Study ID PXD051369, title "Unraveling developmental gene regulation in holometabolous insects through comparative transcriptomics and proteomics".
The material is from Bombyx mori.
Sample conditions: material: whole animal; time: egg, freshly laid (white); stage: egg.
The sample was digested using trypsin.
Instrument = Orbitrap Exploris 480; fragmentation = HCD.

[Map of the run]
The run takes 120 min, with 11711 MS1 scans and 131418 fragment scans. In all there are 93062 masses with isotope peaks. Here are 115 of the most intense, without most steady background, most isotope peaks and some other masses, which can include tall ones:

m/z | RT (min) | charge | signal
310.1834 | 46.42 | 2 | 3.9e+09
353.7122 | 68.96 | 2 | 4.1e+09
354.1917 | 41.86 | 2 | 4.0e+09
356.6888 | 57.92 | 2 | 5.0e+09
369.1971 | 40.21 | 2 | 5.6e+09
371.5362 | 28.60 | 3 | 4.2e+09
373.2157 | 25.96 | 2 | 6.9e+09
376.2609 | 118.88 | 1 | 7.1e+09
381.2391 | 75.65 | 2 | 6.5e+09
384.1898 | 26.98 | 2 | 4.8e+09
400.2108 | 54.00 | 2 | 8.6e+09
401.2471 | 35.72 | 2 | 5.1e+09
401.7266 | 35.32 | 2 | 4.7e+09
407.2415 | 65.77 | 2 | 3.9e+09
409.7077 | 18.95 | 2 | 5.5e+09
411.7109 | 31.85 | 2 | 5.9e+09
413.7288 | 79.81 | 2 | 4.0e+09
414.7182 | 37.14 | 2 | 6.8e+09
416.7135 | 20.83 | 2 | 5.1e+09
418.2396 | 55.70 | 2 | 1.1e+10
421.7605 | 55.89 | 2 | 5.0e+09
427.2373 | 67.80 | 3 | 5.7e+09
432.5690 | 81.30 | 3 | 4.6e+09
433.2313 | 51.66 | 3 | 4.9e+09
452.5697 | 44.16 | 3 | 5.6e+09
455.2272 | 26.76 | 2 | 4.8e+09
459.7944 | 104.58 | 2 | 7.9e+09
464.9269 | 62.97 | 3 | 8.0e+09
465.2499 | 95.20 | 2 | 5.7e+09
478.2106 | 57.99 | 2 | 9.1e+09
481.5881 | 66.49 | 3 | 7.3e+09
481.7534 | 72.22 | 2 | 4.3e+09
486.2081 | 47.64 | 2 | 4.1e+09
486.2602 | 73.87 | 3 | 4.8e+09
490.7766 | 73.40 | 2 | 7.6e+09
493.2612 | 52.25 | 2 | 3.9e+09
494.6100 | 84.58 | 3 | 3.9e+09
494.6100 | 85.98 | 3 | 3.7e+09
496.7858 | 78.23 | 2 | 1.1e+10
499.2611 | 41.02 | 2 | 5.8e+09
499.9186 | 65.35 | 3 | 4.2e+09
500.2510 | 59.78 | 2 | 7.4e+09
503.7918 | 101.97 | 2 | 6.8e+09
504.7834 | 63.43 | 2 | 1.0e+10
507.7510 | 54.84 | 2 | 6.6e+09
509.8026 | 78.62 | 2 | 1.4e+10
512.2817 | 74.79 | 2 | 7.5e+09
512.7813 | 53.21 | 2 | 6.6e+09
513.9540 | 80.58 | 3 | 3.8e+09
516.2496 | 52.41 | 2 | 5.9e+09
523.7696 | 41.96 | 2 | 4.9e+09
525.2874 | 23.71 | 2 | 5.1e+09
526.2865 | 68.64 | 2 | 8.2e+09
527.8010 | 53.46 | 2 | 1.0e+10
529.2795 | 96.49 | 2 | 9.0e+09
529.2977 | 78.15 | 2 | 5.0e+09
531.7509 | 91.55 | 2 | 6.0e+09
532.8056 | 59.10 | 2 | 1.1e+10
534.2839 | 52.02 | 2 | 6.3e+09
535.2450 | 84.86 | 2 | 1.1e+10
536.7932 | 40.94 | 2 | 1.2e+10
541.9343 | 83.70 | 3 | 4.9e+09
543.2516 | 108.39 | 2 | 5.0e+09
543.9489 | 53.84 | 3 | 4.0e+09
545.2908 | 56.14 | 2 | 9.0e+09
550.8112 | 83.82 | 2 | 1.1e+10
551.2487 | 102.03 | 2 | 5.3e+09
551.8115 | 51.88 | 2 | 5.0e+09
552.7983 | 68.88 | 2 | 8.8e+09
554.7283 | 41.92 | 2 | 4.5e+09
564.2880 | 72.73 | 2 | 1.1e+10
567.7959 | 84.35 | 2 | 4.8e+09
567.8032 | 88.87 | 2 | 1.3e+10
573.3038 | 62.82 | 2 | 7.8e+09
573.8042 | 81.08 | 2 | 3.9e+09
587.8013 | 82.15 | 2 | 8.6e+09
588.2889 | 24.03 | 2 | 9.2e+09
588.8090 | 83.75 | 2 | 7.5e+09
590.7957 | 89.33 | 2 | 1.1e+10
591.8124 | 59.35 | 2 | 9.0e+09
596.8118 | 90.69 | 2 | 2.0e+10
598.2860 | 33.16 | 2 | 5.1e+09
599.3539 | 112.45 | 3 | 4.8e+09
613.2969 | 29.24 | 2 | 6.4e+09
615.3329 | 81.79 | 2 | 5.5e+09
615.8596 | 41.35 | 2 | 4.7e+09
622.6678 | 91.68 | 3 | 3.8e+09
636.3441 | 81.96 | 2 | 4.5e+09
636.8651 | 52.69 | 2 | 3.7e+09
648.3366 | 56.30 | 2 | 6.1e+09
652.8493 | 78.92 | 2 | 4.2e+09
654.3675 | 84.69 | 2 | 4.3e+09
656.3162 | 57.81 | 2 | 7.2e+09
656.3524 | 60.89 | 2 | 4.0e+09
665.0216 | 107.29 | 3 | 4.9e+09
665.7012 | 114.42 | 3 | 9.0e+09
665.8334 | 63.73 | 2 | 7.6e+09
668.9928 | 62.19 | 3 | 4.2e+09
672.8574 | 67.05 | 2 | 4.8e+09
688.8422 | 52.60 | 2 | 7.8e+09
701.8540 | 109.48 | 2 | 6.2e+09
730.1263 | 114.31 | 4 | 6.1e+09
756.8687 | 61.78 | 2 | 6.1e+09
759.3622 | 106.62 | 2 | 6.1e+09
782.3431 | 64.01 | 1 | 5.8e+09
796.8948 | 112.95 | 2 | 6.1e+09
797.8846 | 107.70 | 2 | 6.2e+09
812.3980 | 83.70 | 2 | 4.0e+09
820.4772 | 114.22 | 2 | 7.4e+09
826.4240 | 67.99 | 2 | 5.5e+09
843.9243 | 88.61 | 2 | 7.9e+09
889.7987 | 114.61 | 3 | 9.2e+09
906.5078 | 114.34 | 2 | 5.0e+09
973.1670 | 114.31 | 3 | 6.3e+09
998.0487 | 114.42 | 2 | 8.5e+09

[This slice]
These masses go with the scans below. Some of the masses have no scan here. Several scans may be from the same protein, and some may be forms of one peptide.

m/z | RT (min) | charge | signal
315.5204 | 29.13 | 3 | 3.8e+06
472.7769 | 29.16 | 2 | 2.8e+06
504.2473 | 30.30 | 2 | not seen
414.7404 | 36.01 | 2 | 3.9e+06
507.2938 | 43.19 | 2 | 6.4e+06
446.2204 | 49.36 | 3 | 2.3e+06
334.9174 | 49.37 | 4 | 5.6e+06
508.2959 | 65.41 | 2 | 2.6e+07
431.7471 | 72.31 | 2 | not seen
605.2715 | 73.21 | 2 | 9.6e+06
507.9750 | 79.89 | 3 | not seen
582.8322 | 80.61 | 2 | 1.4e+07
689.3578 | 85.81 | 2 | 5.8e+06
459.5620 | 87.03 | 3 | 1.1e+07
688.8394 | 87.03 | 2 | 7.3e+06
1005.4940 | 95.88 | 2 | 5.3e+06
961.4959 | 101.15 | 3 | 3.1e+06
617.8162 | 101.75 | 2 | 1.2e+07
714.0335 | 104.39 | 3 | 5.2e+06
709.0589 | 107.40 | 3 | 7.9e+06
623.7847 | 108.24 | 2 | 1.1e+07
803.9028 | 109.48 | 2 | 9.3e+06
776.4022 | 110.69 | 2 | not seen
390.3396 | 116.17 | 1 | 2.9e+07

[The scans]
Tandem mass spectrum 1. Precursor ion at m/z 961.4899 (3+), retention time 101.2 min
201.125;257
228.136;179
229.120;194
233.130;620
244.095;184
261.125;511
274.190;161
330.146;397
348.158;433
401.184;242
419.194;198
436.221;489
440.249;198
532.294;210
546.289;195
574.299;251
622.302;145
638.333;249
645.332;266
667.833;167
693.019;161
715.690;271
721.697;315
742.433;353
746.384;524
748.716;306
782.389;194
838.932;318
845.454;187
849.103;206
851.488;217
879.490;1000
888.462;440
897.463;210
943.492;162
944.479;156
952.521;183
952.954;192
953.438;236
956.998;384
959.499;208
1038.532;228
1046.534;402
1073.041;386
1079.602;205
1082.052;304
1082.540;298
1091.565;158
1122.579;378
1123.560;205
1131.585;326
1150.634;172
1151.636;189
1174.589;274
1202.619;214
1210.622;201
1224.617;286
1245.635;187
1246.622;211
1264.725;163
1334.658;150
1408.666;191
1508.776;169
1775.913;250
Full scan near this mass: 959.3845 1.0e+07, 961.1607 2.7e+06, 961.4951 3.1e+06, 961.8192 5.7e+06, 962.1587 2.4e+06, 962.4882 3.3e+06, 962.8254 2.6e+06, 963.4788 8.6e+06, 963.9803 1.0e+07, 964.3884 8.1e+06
Fragment annotation: 274.190: y2, 574.299: y5, 645.332: y6, 746.384: y7, 845.454: y8, 959.499: y9, 1046.534: y10, 1174.589: y11, 1245.635: y12, 229.120: b2, 1079.602: b9, 1150.634: b10, 201.125: a2, 401.184: internal-AQSN, 1151.636: b10 13C
Candidate: VEPLRNELQALEDQAQSNVTAGNEVR as its M+2 isotope (unlikely, 35%) / VEPLRN[Deamidated]ELQALEDQAQSNVTAGNEVR as its M+1 isotope (unlikely, 35%) / VEPLRNELQALEDQ[Deamidated]AQSNVTAGNEVR as its M+1 isotope (unlikely, 15%)
Either deamidation, or the instrument picked a heavier isotope.
From: Dynein heavy chain, cytoplasmic (A0A8R2M4E9)

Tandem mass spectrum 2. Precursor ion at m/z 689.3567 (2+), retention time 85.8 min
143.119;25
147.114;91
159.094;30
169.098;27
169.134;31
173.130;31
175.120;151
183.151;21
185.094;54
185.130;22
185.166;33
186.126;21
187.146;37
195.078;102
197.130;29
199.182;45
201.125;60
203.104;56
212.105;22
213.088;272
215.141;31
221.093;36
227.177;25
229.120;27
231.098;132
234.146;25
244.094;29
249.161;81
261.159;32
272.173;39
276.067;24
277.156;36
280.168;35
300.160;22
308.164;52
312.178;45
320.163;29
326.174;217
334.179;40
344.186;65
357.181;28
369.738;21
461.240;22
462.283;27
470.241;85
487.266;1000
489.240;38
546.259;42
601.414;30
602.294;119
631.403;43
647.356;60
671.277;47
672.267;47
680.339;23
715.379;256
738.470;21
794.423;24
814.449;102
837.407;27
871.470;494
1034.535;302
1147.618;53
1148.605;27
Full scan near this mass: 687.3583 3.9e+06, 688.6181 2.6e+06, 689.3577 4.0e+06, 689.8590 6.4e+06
Fragment annotation: 175.120: y1, 487.266: y4, 602.294: y5, 715.379: y6, 814.449: y7, 871.470: y8, 1034.535: y9, 1147.618: y10, 231.098: b2, 344.186: b3, 470.241: y4-NH3, 213.088: b2-H2O, 326.174: b3-H2O, 489.240: b4-H2O, 546.259: b5-H2O, 203.104: a2, 187.146: internal-TL-CO, 197.130: internal-TL-H2O, 201.125: internal-LD-CO, 212.105: internal-PN, 215.141: internal-TL, 221.093: internal-YG, 229.120: internal-LD, 249.161: internal-LY-CO, 277.156: internal-LY, 320.163: internal-YGV, 334.179: internal-LYG
Candidate: ETLYGVLDPNTR (confident, 99%)
From: Dynein heavy chain, cytoplasmic (A0A8R2M4E9)

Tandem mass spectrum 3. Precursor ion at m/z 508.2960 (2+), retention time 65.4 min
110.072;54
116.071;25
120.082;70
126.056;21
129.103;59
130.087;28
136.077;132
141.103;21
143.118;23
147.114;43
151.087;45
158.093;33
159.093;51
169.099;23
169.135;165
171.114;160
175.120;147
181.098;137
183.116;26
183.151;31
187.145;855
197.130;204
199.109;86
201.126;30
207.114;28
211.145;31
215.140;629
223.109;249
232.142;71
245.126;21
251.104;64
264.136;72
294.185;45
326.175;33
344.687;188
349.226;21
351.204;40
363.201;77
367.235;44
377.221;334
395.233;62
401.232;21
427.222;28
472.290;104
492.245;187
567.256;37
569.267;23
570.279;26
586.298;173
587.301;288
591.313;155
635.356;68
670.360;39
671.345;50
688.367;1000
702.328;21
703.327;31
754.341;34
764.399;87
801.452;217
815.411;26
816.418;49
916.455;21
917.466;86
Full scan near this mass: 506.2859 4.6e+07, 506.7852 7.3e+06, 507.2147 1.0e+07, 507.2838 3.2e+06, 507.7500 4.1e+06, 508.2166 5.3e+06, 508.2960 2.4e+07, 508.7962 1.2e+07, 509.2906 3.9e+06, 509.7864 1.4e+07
Fragment annotation: 175.120: y1, 363.201: y3, 492.245: y4, 591.313: y5, 688.367: y6, 344.687: y6++, 801.452: y7, 401.232: y7++, 215.140: b2, 158.093: y1-NH3, 245.126: y2-NH3, 670.360: y6-H2O, 671.345: y6-NH3, 197.130: b2-H2O, 187.145: a2, 183.151: internal-LP-CO, 211.145: internal-LP, 326.175: internal-PVE, 427.222: internal-PVET
Candidate: TLLPVETSR (confident, 99%)
From: Dynein heavy chain, cytoplasmic (A0A8R2M4E9)

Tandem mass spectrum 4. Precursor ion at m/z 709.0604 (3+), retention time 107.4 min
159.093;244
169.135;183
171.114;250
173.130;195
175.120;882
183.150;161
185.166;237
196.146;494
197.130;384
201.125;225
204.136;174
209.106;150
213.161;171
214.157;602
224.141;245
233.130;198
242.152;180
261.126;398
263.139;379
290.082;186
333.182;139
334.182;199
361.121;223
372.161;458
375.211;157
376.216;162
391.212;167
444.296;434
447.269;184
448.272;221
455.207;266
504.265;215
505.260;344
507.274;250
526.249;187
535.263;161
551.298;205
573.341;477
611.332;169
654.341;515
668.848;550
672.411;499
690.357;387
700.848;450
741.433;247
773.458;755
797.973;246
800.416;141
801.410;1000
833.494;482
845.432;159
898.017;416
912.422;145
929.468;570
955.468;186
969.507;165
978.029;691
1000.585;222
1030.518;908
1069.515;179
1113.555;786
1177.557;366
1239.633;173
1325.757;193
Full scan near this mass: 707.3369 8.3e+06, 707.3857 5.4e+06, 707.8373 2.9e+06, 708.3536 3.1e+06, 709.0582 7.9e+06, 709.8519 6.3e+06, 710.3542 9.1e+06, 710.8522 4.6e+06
Fragment annotation: 175.120: y1, 444.296: y4, 573.341: y5, 672.411: y6, 773.458: y7, 1000.585: y9, 1325.757: y12, 741.433: y13++, 797.973: y14++, 833.494: y15++, 898.017: y16++, 978.029: y17++, 171.114: b2, 800.416: b7, 1239.633: b11, 361.121: internal-C[Carbamidomethyl]EA
Candidate: GIC[Carbamidomethyl]EAIRPLDNLTVEGLVR (probable, 90%)
From: Dynein heavy chain, cytoplasmic (A0A8R2M4E9)
Likely co-fragmented peptide: QIM[Oxidation]TQFFNFAR (2+), giving 242.152: b2, 507.274: y4, 654.341: y5, 801.410: y6, 929.468: y7, 1030.518: y8, 1177.557: y9

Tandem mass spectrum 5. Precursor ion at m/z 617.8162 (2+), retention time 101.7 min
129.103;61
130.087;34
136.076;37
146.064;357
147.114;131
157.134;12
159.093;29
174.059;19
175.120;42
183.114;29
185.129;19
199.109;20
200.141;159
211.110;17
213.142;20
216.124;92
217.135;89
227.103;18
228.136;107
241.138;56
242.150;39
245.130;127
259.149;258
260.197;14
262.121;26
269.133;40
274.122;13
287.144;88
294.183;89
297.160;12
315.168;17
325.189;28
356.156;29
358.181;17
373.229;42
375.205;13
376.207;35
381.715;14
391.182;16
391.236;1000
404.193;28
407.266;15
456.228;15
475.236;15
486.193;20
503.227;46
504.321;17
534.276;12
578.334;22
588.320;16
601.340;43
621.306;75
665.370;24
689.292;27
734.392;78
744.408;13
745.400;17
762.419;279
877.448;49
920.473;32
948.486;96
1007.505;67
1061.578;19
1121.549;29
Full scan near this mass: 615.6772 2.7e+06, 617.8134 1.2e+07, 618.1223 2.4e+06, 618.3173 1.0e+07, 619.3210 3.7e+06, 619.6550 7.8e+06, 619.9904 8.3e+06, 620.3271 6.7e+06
Fragment annotation: 175.120: y1, 534.276: y4, 621.306: y5, 734.392: y6, 920.473: y7, 1007.505: y8, 1121.549: y9, 228.136: b2, 315.168: b3, 211.110: b2-NH3, 297.160: b3-H2O, 200.141: a2, 159.093: imm. W
Candidate: INSWLSMVER (probable, 90%)
From: Dynein heavy chain, cytoplasmic (A0A8R2M4E9)

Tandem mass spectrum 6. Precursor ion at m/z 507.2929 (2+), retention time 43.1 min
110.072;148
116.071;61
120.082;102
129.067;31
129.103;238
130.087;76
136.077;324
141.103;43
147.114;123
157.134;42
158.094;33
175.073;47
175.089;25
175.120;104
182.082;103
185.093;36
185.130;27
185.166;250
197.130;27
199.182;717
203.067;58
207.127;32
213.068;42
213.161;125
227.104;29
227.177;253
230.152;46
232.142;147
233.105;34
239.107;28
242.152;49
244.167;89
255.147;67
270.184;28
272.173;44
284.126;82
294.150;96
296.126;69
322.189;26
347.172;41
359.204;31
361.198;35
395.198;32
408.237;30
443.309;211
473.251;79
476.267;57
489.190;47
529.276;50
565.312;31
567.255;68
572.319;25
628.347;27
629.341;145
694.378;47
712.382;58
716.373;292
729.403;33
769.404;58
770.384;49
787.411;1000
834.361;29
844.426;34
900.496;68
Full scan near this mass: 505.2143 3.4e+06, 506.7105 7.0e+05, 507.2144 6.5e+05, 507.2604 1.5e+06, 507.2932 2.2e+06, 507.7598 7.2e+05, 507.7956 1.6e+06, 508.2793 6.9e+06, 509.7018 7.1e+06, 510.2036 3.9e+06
Fragment annotation: 175.120: y1, 272.173: y2, 359.204: y3, 473.251: y4, 572.319: y5, 629.341: y6, 716.373: y7, 787.411: y8, 900.496: y9, 227.177: b2, 158.094: y1-NH3, 255.147: y2-NH3, 769.404: y8-H2O, 770.384: y8-NH3, 199.182: a2, 157.134: internal-IA-CO, 185.093: internal-SP, 185.130: internal-IA
Candidate: LIASGVNSPR (confident, 99%)
From: Dynein heavy chain, cytoplasmic (A0A8R2M4E9)

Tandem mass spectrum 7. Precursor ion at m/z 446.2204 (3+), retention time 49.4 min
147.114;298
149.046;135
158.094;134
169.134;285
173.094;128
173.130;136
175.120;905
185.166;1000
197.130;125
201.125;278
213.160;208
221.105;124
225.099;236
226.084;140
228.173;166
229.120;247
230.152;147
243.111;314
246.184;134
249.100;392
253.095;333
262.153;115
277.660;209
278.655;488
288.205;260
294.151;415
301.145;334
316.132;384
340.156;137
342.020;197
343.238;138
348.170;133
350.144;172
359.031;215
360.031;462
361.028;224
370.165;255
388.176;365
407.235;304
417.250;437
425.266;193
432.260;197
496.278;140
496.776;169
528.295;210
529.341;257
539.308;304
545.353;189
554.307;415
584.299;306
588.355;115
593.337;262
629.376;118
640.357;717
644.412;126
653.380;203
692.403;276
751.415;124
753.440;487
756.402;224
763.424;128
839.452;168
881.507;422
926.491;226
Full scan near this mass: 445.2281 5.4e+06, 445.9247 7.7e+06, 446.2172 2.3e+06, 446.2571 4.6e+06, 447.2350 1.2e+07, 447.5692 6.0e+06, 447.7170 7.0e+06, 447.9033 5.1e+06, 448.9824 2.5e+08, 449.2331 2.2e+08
Fragment annotation: 175.120: y1, 417.250: y3, 554.307: y4, 277.660: y4++, 653.380: y5, 839.452: y6, 926.491: y7, 158.094: y1-NH3
Candidate: ASDHSWVHLER (confident, 99%)
From: Dynein heavy chain, cytoplasmic (A0A8R2M4E9)
Likely co-fragmented peptide: VLNQQLTNHIR (3+), giving 213.160: b2, 288.205: y2, 425.266: y3, 539.308: y4, 640.357: y5, 753.440: y6, 881.507: y7

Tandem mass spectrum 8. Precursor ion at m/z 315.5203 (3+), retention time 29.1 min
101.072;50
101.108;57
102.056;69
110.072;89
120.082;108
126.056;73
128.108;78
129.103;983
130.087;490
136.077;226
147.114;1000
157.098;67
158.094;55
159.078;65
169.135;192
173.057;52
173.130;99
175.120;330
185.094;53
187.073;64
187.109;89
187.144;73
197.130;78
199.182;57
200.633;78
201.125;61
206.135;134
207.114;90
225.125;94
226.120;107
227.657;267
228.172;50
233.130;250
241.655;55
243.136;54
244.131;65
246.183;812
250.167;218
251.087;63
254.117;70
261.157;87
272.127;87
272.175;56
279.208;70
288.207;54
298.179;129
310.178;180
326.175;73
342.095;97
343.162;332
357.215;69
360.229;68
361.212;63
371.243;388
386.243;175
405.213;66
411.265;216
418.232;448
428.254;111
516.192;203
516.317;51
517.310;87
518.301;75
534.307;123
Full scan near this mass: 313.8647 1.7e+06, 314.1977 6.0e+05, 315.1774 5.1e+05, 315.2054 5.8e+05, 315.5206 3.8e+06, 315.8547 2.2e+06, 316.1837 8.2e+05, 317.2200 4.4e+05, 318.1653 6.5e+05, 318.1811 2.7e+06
Fragment annotation: 147.114: y1, 246.183: y2, 361.212: y3, 418.232: y4, 357.215: b3, 428.254: b4, 129.103: y1-H2O, 130.087: y1-NH3, 228.172: y2-H2O, 272.127: internal-VGD, 343.162: internal-DAVG, 101.108: imm. K
Candidate: LKDAVGDVK (confident, 99%)
From: Dynein heavy chain, cytoplasmic (A0A8R2M4E9)

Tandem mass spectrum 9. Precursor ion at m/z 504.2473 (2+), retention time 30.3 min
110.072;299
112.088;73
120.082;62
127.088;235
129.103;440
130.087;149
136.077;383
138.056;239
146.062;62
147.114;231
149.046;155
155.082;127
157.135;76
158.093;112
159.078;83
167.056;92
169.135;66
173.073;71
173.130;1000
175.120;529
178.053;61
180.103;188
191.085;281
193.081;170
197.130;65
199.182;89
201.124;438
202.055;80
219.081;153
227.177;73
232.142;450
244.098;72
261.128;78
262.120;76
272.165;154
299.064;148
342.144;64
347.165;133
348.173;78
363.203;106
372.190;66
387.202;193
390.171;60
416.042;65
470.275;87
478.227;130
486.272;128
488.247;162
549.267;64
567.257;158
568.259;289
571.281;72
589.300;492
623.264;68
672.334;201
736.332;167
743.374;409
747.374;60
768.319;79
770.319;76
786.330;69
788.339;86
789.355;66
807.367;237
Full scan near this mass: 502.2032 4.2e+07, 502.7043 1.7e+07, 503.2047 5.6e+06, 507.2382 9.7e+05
Fragment annotation: 175.120: y1, 387.202: y3, 488.247: y4, 589.300: y5, 736.332: y6, 807.367: y7, 201.124: b2, 272.165: b3, 158.093: y1-NH3, 571.281: y5-H2O, 672.334: y6-CH4SO, 743.374: y7-CH4SO, 789.355: y7-H2O, 173.130: a2, 112.088: imm. R-NH3
Candidate: SLAM[Oxidation]TTPDR (confident, 99%)
From: Dynein heavy chain, cytoplasmic (A0A8R2M4E9)

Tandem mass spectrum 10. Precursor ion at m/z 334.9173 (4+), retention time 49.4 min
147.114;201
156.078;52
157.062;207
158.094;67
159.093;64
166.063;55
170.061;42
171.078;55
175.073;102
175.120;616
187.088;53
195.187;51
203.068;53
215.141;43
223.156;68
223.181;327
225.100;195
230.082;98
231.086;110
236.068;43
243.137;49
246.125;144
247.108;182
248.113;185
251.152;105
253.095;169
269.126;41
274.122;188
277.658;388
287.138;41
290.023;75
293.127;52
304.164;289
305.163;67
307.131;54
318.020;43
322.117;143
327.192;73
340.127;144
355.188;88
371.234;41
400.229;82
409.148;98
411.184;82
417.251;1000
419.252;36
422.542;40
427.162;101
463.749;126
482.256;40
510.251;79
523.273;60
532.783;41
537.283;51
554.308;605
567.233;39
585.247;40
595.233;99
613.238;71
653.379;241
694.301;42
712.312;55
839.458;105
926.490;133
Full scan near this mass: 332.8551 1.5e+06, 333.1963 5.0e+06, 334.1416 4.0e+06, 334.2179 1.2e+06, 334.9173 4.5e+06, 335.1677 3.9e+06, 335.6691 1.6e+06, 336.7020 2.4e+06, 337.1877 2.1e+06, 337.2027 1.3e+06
Same neutral mass as scan 7, in a different charge state and at about the same time. Recurring here: scan 7's y1, y3, y4, y4++, y5, y6 and y7.
Fragment annotation: 175.120: y1, 304.164: y2, 417.251: y3, 554.308: y4, 277.658: y4++, 653.379: y5, 327.192: y5++, 839.458: y6, 926.490: y7, 463.749: y7++, 355.188: y8+++, 422.542: y10+++, 158.094: y1-NH3, 287.138: y2-NH3, 537.283: y4-NH3, 523.273: y8-H2O++, 175.073: internal-SD-CO, 203.068: internal-SD, 215.141: internal-LE-CO, 223.156: internal-HL-CO, 225.100: internal-HS, 243.137: internal-LE, 246.125: internal-SW-CO, 251.152: internal-HL, 253.095: internal-DH, 274.122: internal-SW, 322.117: internal-SDH-H2O, 340.127: internal-SDH, 427.162: internal-SDHS, 510.251: internal-HSWV, 159.093: imm. W
Candidate: ASDHSWVHLER (confident, 99%)
From: Dynein heavy chain, cytoplasmic (A0A8R2M4E9)

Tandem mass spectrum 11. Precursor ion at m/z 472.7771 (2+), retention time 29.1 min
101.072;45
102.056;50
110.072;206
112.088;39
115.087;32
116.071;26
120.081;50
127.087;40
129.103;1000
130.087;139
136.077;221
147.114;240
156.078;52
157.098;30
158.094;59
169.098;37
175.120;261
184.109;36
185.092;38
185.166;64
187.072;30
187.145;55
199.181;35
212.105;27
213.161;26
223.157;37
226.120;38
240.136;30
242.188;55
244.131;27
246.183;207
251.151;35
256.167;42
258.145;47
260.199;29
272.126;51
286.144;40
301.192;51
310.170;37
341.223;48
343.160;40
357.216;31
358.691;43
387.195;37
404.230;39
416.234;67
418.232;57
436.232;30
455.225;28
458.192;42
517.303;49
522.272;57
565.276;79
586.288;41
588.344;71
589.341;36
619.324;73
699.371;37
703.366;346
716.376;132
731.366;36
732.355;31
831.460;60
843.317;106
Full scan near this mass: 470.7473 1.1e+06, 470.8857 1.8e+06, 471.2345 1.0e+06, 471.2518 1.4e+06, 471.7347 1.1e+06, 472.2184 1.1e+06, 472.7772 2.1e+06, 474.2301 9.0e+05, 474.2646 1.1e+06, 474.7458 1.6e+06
Same neutral mass as scan 8, in a different charge state and at about the same time. Shared peaks include scan 8's b3, y1, y2 and y4.
Fragment annotation: 147.114: y1, 246.183: y2, 418.232: y4, 517.303: y5, 588.344: y6, 703.366: y7, 831.460: y8, 416.234: y8++, 242.188: b2, 357.216: b3, 699.371: b7, 129.103: y1-H2O, 130.087: y1-NH3, 272.126: internal-VGD, 286.144: internal-DAV
Candidate: LKDAVGDVK (confident, 99%)
From: Dynein heavy chain, cytoplasmic (A0A8R2M4E9)

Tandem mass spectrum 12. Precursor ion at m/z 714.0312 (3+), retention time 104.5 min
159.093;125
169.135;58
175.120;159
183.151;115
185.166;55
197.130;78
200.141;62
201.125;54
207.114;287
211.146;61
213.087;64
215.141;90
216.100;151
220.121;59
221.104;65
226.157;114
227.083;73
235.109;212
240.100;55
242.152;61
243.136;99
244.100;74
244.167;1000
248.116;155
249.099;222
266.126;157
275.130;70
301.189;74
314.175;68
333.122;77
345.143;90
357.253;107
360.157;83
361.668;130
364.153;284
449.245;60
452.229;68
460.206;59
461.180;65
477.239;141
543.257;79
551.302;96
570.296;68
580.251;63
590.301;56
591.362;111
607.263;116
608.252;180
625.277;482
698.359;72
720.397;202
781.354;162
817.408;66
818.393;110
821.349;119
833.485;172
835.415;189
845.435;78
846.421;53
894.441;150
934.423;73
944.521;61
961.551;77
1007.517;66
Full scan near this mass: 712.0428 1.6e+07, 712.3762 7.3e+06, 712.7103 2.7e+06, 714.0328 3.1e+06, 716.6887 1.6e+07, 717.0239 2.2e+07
Fragment annotation: 244.167: y2, 357.253: y3, 720.397: y6, 833.485: y7, 266.126: b2, 625.277: b5, 361.668: b6++, 835.415: b7, 226.157: y2-H2O, 944.521: y8-NH3, 248.116: b2-H2O, 249.099: b2-NH3, 461.180: b4-NH3, 607.263: b5-H2O, 608.252: b5-NH3, 817.408: b7-H2O, 818.393: b7-NH3, 183.151: internal-PI-CO, 197.130: internal-IT-H2O, 207.114: internal-AY-CO, 211.146: internal-PI, 213.087: internal-PD, 215.141: internal-IT, 216.100: internal-TN, 235.109: internal-AY, 242.152: internal-QL, 243.136: internal-LE, 314.175: internal-LEA, 345.143: internal-TNE, 360.157: internal-PDF, 364.153: internal-EAY, 477.239: internal-LEAY, 570.296: internal-PDFPI
Candidate: QHPDFPITNEQLEAYIPK (confident, 99%)
From: Dynein heavy chain, cytoplasmic (A0A8R2M4E9)

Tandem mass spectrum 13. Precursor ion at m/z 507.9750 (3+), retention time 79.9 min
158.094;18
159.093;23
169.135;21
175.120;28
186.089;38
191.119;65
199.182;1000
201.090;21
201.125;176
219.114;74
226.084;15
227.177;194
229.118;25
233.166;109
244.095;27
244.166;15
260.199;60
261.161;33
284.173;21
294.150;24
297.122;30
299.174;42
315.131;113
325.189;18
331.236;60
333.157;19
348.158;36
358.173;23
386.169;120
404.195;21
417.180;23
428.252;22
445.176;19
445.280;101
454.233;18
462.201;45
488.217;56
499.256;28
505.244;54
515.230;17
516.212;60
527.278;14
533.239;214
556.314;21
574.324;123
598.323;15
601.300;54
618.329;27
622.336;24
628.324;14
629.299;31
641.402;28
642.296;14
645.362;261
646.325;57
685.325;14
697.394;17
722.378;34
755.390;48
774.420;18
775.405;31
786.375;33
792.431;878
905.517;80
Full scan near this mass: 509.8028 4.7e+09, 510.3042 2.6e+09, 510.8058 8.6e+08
Fragment annotation: -
Candidate: no confident match

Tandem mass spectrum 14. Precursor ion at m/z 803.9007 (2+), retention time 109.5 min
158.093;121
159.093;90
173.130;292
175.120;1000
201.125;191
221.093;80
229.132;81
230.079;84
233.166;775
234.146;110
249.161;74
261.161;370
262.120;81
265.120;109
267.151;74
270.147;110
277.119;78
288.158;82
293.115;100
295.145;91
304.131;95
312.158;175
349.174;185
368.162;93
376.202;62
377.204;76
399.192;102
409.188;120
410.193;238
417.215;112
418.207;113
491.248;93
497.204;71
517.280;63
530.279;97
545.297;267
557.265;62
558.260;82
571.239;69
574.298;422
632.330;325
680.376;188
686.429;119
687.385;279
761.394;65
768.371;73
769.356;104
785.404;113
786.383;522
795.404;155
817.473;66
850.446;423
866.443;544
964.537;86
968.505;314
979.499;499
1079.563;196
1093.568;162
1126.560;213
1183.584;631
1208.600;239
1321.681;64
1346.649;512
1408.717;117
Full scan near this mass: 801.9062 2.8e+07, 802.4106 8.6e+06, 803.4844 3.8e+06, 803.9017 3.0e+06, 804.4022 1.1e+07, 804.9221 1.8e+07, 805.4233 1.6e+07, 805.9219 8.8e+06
Fragment annotation: 175.120: y1, 418.207: y3, 517.280: y4, 574.298: y5, 687.385: y6, 850.446: y7, 979.499: y8, 1126.560: y9, 1183.584: y10, 1346.649: y11, 261.161: b2, 158.093: y1-NH3, 557.265: y5-NH3, 417.215: y7-NH3++, 233.166: a2, 221.093: internal-YG, 265.120: internal-EY-CO, 277.119: internal-FE, 293.115: internal-EY, 368.162: internal-YGF, 497.204: internal-YGFE
Candidate: FLYGFEYLGVQDR (confident, 99%)
From: Dynein heavy chain, cytoplasmic (A0A8R2M4E9)

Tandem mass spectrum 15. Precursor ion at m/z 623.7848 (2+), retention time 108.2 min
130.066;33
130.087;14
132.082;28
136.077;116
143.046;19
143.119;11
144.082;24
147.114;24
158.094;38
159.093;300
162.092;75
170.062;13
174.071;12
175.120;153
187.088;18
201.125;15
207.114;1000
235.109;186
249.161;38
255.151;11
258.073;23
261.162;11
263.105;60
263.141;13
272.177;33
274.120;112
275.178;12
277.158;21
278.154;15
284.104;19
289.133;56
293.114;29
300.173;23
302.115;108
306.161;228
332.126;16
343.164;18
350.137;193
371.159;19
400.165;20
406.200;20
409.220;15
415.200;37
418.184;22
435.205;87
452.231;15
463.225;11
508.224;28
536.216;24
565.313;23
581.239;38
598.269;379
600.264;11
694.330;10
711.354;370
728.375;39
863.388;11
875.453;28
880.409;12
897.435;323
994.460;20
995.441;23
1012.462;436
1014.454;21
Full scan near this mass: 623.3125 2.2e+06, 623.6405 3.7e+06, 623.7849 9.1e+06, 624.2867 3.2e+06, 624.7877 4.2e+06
Fragment annotation: 175.120: y1, 306.161: y2, 435.205: y3, 598.269: y4, 711.354: y5, 897.435: y6, 1012.462: y7, 235.109: b2, 350.137: b3, 536.216: b4, 158.094: y1-NH3, 289.133: y2-NH3, 581.239: y4-NH3, 694.330: y5-NH3, 880.409: y6-NH3, 994.460: y7-H2O, 995.441: y7-NH3, 332.126: b3-H2O, 207.114: a2, 508.224: a4, 249.161: internal-LY-CO, 263.105: internal-FD, 272.177: internal-WL-CO, 274.120: internal-DW-CO, 277.158: internal-LY, 293.114: internal-YE, 300.173: internal-WL, 302.115: internal-DW, 406.200: internal-LYE, 415.200: internal-DWL, 136.077: imm. Y, 159.093: imm. W
Candidate: SFDWLYEMR (confident, 99%)
From: Dynein heavy chain, cytoplasmic (A0A8R2M4E9)

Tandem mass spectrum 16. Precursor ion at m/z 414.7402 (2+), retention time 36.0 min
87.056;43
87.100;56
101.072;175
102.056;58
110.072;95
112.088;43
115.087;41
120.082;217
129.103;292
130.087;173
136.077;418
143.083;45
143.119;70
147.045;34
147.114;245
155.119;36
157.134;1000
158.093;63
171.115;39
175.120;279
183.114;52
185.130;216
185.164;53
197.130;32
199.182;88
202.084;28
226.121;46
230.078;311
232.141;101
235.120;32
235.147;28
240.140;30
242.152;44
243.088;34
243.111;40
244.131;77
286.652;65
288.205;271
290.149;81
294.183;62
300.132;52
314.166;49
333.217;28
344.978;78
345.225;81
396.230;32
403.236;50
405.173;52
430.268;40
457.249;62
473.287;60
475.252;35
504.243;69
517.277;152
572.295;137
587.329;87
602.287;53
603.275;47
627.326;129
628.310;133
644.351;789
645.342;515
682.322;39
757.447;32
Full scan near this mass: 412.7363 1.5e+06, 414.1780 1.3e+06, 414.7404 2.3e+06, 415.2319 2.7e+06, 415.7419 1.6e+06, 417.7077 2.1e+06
Fragment annotation: 175.120: y1, 232.141: y2, 345.225: y3, 473.287: y4, 587.329: y5, 644.351: y6, 185.130: b2, 242.152: b3, 158.093: y1-NH3, 627.326: y6-NH3, 314.166: y6-NH3++, 157.134: a2, 300.132: internal-GNQ, 87.056: imm. N, 101.072: imm. Q, 112.088: imm. R-NH3
Candidate: ALGNQLGR (confident, 99%)
From: Dynein heavy chain, cytoplasmic (A0A8R2M4E9)

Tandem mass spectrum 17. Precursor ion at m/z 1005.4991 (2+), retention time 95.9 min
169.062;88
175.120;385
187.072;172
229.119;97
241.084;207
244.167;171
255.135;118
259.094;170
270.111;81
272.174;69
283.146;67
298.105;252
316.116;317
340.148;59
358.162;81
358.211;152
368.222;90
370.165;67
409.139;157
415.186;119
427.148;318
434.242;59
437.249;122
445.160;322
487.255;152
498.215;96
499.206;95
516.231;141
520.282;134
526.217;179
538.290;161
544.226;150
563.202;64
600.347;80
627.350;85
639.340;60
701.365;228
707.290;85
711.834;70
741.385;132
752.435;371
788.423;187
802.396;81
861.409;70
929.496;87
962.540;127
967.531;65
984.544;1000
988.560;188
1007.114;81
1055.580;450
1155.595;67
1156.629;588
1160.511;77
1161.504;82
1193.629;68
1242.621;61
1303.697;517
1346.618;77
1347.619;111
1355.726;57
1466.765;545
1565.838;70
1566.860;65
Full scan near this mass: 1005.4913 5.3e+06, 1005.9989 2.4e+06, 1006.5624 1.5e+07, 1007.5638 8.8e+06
Fragment annotation: 244.167: y2, 358.211: y3, 487.255: y4, 788.423: y7, 984.544: y9, 1055.580: y10, 1156.629: y11, 1303.697: y12, 1466.765: y13, 1565.838: y14, 187.072: b2, 316.116: b3, 445.160: b4, 544.226: b5, 707.290: b6, 169.062: b2-H2O, 298.105: b3-H2O, 427.148: b4-H2O, 526.217: b5-H2O, 516.231: a5, 229.119: internal-EV, 241.084: internal-EE-H2O, 259.094: internal-EE, 358.162: internal-EEV, 415.186: internal-GEEV
Candidate: EGEEVYFTAPVSTIENPK (confident, 99%)
From: Dynein heavy chain, cytoplasmic (A0A8R2M4E9)

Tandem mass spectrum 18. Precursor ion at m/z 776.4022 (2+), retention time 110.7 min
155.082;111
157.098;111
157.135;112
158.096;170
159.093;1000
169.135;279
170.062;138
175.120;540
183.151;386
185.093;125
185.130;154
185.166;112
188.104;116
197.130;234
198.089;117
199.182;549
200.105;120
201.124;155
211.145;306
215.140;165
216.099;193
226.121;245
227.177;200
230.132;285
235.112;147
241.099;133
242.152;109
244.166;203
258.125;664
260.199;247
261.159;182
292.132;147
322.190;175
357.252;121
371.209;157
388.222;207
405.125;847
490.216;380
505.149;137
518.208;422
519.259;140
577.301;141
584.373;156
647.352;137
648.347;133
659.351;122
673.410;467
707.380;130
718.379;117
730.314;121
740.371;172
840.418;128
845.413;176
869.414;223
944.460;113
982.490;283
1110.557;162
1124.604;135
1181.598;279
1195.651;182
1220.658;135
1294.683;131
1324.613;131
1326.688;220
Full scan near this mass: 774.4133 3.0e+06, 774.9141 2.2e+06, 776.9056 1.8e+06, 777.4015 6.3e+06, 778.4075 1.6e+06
Fragment annotation: 260.199: y2, 577.301: y5, 740.371: y6, 869.414: y7, 982.490: y8, 1110.557: y9, 1181.598: y10, 1294.683: y11, 258.125: b2, 371.209: b3, 230.132: a2, 159.093: imm. W
Candidate: WAIAQIEYADMLK (confident, 99%)
From: Dynein heavy chain, cytoplasmic (A0A8R2M4E9)

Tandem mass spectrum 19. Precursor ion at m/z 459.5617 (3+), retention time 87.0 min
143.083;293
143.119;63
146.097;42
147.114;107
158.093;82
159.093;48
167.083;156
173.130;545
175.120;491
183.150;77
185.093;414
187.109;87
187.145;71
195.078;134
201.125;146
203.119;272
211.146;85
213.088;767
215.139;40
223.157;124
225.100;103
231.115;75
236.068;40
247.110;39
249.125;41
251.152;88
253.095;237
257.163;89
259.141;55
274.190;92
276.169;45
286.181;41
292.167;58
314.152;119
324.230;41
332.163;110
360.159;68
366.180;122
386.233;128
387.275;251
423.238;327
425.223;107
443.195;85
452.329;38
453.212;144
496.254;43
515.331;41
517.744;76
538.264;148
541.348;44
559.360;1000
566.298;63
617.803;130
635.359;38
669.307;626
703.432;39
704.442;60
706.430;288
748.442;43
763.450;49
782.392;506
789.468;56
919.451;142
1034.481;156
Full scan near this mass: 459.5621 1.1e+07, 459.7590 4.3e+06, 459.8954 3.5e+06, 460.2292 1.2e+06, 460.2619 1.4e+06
Fragment annotation: 175.120: y1, 276.169: y2, 423.238: y3, 538.264: y4, 669.307: y5, 782.392: y6, 919.451: y7, 1034.481: y8, 517.744: y8++, 617.803: y10++, 143.083: b2, 158.093: y1-NH3, 259.141: y2-NH3, 203.119: y3-H2O++, 360.159: internal-IMD, 366.180: internal-LDH, 453.212: internal-SLDH
Candidate: AASLDHIMDFTR (confident, 99%)
From: Dynein heavy chain, cytoplasmic (A0A8R2M4E9)

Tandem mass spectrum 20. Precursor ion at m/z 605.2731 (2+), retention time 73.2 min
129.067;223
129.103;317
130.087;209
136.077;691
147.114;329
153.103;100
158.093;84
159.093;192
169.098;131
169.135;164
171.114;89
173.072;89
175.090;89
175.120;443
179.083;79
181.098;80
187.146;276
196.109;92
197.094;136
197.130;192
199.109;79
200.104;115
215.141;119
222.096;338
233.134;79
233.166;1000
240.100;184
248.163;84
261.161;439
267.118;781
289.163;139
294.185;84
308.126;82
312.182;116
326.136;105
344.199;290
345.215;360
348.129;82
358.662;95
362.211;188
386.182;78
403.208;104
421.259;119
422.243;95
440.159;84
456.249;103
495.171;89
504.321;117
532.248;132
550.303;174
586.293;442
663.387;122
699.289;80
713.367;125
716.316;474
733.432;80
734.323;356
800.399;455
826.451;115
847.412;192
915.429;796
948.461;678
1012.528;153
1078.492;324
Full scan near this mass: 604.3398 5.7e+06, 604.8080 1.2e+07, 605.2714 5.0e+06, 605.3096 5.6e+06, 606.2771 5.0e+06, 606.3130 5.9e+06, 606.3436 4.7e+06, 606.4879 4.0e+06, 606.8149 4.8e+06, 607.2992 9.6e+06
Fragment annotation: 175.120: y1, 421.259: y3, 550.303: y4, 713.367: y5, 800.399: y6, 915.429: y7, 1078.492: y8, 158.093: y1-NH3, 267.118: a2, 136.077: imm. Y
Candidate: MYDSYEFVR (probable, 90%)
From: Dynein heavy chain, cytoplasmic (A0A8R2M4E9)

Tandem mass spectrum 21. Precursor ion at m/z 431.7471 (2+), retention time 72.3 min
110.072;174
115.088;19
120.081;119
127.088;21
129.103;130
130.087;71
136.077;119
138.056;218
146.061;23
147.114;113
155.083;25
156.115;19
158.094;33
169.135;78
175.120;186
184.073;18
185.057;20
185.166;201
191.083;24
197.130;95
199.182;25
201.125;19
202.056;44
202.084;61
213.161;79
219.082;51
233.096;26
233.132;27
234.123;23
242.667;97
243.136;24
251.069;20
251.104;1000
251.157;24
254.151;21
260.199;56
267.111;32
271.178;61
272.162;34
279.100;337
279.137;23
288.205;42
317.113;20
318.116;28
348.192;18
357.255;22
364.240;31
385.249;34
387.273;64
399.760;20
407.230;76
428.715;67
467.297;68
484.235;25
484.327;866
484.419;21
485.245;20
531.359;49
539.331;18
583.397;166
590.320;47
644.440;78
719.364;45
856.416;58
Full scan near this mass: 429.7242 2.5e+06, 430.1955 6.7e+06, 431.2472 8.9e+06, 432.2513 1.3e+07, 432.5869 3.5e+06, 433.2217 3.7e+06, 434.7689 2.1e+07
Fragment annotation: 175.120: y1, 288.205: y2, 387.273: y3, 484.327: y4, 242.667: y4++, 583.397: y5, 279.100: b2, 158.094: y1-NH3, 271.178: y2-NH3, 467.297: y4-NH3, 251.104: a2, 169.135: internal-VP-CO, 185.166: internal-VL-CO, 197.130: internal-VP, 213.161: internal-VL, 136.077: imm. Y
Candidate: DYVPVLR as its M+1 isotope (confident, 99%)
From: Dynein heavy chain, cytoplasmic (A0A8R2M4E9)

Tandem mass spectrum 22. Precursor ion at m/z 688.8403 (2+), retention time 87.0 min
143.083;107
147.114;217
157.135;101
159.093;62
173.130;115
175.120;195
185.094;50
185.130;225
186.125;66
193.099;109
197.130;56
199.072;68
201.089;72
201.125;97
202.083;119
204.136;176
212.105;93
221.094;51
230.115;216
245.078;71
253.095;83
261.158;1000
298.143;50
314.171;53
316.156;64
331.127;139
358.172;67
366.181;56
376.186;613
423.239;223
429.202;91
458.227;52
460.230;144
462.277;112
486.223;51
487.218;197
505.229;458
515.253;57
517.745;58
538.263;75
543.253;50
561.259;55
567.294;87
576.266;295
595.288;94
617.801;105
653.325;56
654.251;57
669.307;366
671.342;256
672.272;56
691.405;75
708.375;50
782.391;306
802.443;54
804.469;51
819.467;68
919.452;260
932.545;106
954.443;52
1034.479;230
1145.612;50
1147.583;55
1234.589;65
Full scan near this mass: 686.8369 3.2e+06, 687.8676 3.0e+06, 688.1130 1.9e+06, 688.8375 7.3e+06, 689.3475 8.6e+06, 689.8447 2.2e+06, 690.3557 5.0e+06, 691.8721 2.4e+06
Same neutral mass as scan 19, in a different charge state and at about the same time. The peaks in common include that scan's y3, y4, y5, y6, y7, y8, y8++ and y10++.
Fragment annotation: 175.120: y1, 423.239: y3, 538.263: y4, 669.307: y5, 782.391: y6, 919.452: y7, 460.230: y7++, 1034.479: y8, 517.745: y8++, 1234.589: y10, 617.801: y10++, 653.325: y11++, 143.083: b2, 230.115: b3, 458.227: b5, 595.288: b6, 708.375: b7, 954.443: b9, 212.105: b3-H2O, 567.294: a6, 366.181: internal-LDH
Candidate: AASLDHIMDFTR (confident, 99%)
From: Dynein heavy chain, cytoplasmic (A0A8R2M4E9)

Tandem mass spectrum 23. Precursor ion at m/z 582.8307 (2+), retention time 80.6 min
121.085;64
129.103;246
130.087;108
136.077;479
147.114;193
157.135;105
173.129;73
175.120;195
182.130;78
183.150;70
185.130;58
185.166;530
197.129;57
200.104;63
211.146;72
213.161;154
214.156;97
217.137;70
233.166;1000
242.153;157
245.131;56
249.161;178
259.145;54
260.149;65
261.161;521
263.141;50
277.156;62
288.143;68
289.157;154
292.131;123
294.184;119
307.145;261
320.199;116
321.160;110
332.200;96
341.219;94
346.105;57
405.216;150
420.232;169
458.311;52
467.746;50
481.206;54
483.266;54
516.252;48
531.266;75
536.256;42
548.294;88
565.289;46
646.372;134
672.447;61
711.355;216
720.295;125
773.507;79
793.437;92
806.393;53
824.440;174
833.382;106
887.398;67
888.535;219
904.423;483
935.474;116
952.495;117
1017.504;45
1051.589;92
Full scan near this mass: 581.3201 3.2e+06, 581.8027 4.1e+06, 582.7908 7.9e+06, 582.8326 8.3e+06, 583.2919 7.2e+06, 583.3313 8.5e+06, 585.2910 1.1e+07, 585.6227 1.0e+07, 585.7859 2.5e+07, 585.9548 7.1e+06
Fragment annotation: 147.114: y1, 307.145: y2, 420.232: y3, 548.294: y4, 711.355: y5, 824.440: y6, 952.495: y7, 213.161: b2, 341.219: b3, 129.103: y1-H2O, 130.087: y1-NH3, 531.266: y4-NH3, 935.474: y7-NH3, 185.166: a2, 405.216: internal-QLY, 136.077: imm. Y
Candidate: VLQLYQIC[Carbamidomethyl]K (confident, 99%)
From: Dynein heavy chain, cytoplasmic (A0A8R2M4E9)

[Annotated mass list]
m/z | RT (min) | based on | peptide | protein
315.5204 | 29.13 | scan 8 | LKDAVGDVK | Dynein heavy chain, cytoplasmic (A0A8R2M4E9)
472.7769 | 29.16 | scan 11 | LKDAVGDVK | Dynein heavy chain, cytoplasmic (A0A8R2M4E9)
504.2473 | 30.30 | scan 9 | SLAM[Oxidation]TTPDR | Dynein heavy chain, cytoplasmic (A0A8R2M4E9)
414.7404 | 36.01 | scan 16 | ALGNQLGR | Dynein heavy chain, cytoplasmic (A0A8R2M4E9)
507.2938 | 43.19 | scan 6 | LIASGVNSPR | Dynein heavy chain, cytoplasmic (A0A8R2M4E9)
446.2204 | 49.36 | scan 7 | ASDHSWVHLER | Dynein heavy chain, cytoplasmic (A0A8R2M4E9)
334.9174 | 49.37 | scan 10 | ASDHSWVHLER | Dynein heavy chain, cytoplasmic (A0A8R2M4E9)
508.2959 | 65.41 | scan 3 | TLLPVETSR | Dynein heavy chain, cytoplasmic (A0A8R2M4E9)
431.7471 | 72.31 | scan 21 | DYVPVLR as its M+1 isotope | Dynein heavy chain, cytoplasmic (A0A8R2M4E9)
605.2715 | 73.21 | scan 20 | MYDSYEFVR | Dynein heavy chain, cytoplasmic (A0A8R2M4E9)
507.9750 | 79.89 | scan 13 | not assigned | -
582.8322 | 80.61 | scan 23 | VLQLYQIC[Carbamidomethyl]K | Dynein heavy chain, cytoplasmic (A0A8R2M4E9)
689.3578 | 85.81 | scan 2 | ETLYGVLDPNTR | Dynein heavy chain, cytoplasmic (A0A8R2M4E9)
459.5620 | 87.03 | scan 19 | AASLDHIMDFTR | Dynein heavy chain, cytoplasmic (A0A8R2M4E9)
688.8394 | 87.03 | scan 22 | AASLDHIMDFTR | Dynein heavy chain, cytoplasmic (A0A8R2M4E9)
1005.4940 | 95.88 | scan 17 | EGEEVYFTAPVSTIENPK | Dynein heavy chain, cytoplasmic (A0A8R2M4E9)
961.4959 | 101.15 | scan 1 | VEPLRNELQALEDQAQSNVTAGNEVR as its M+2 isotope (uncertain) | Dynein heavy chain, cytoplasmic (A0A8R2M4E9)
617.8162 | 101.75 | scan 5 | INSWLSMVER | Dynein heavy chain, cytoplasmic (A0A8R2M4E9)
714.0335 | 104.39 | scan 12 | QHPDFPITNEQLEAYIPK | Dynein heavy chain, cytoplasmic (A0A8R2M4E9)
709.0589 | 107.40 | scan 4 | GIC[Carbamidomethyl]EAIRPLDNLTVEGLVR | Dynein heavy chain, cytoplasmic (A0A8R2M4E9)
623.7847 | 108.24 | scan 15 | SFDWLYEMR | Dynein heavy chain, cytoplasmic (A0A8R2M4E9)
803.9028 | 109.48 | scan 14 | FLYGFEYLGVQDR | Dynein heavy chain, cytoplasmic (A0A8R2M4E9)
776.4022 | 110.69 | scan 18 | WAIAQIEYADMLK | Dynein heavy chain, cytoplasmic (A0A8R2M4E9)
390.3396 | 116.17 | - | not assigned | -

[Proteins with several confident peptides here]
- Scans 1, 2, 3, 4, 5, 6, 7, 8, 9, 10, 11, 12, 14, 15, 16, 17, 18, 19, 20, 21, 22 and 23: 19 peptides of Dynein heavy chain, cytoplasmic (A0A8R2M4E9). These scans cover residues 1379-1387, 1559-1567, 1680-1707, 1717-1725, 1820-1838, 1861-1873, 1913-1920, 2031-2039, 2217-2225, 2272-2283, 2456-2467, 2491-2508, 2712-2722, 2822-2840, 2897-2903, 3413-3425 and 3427-3452 of its 4673 residues.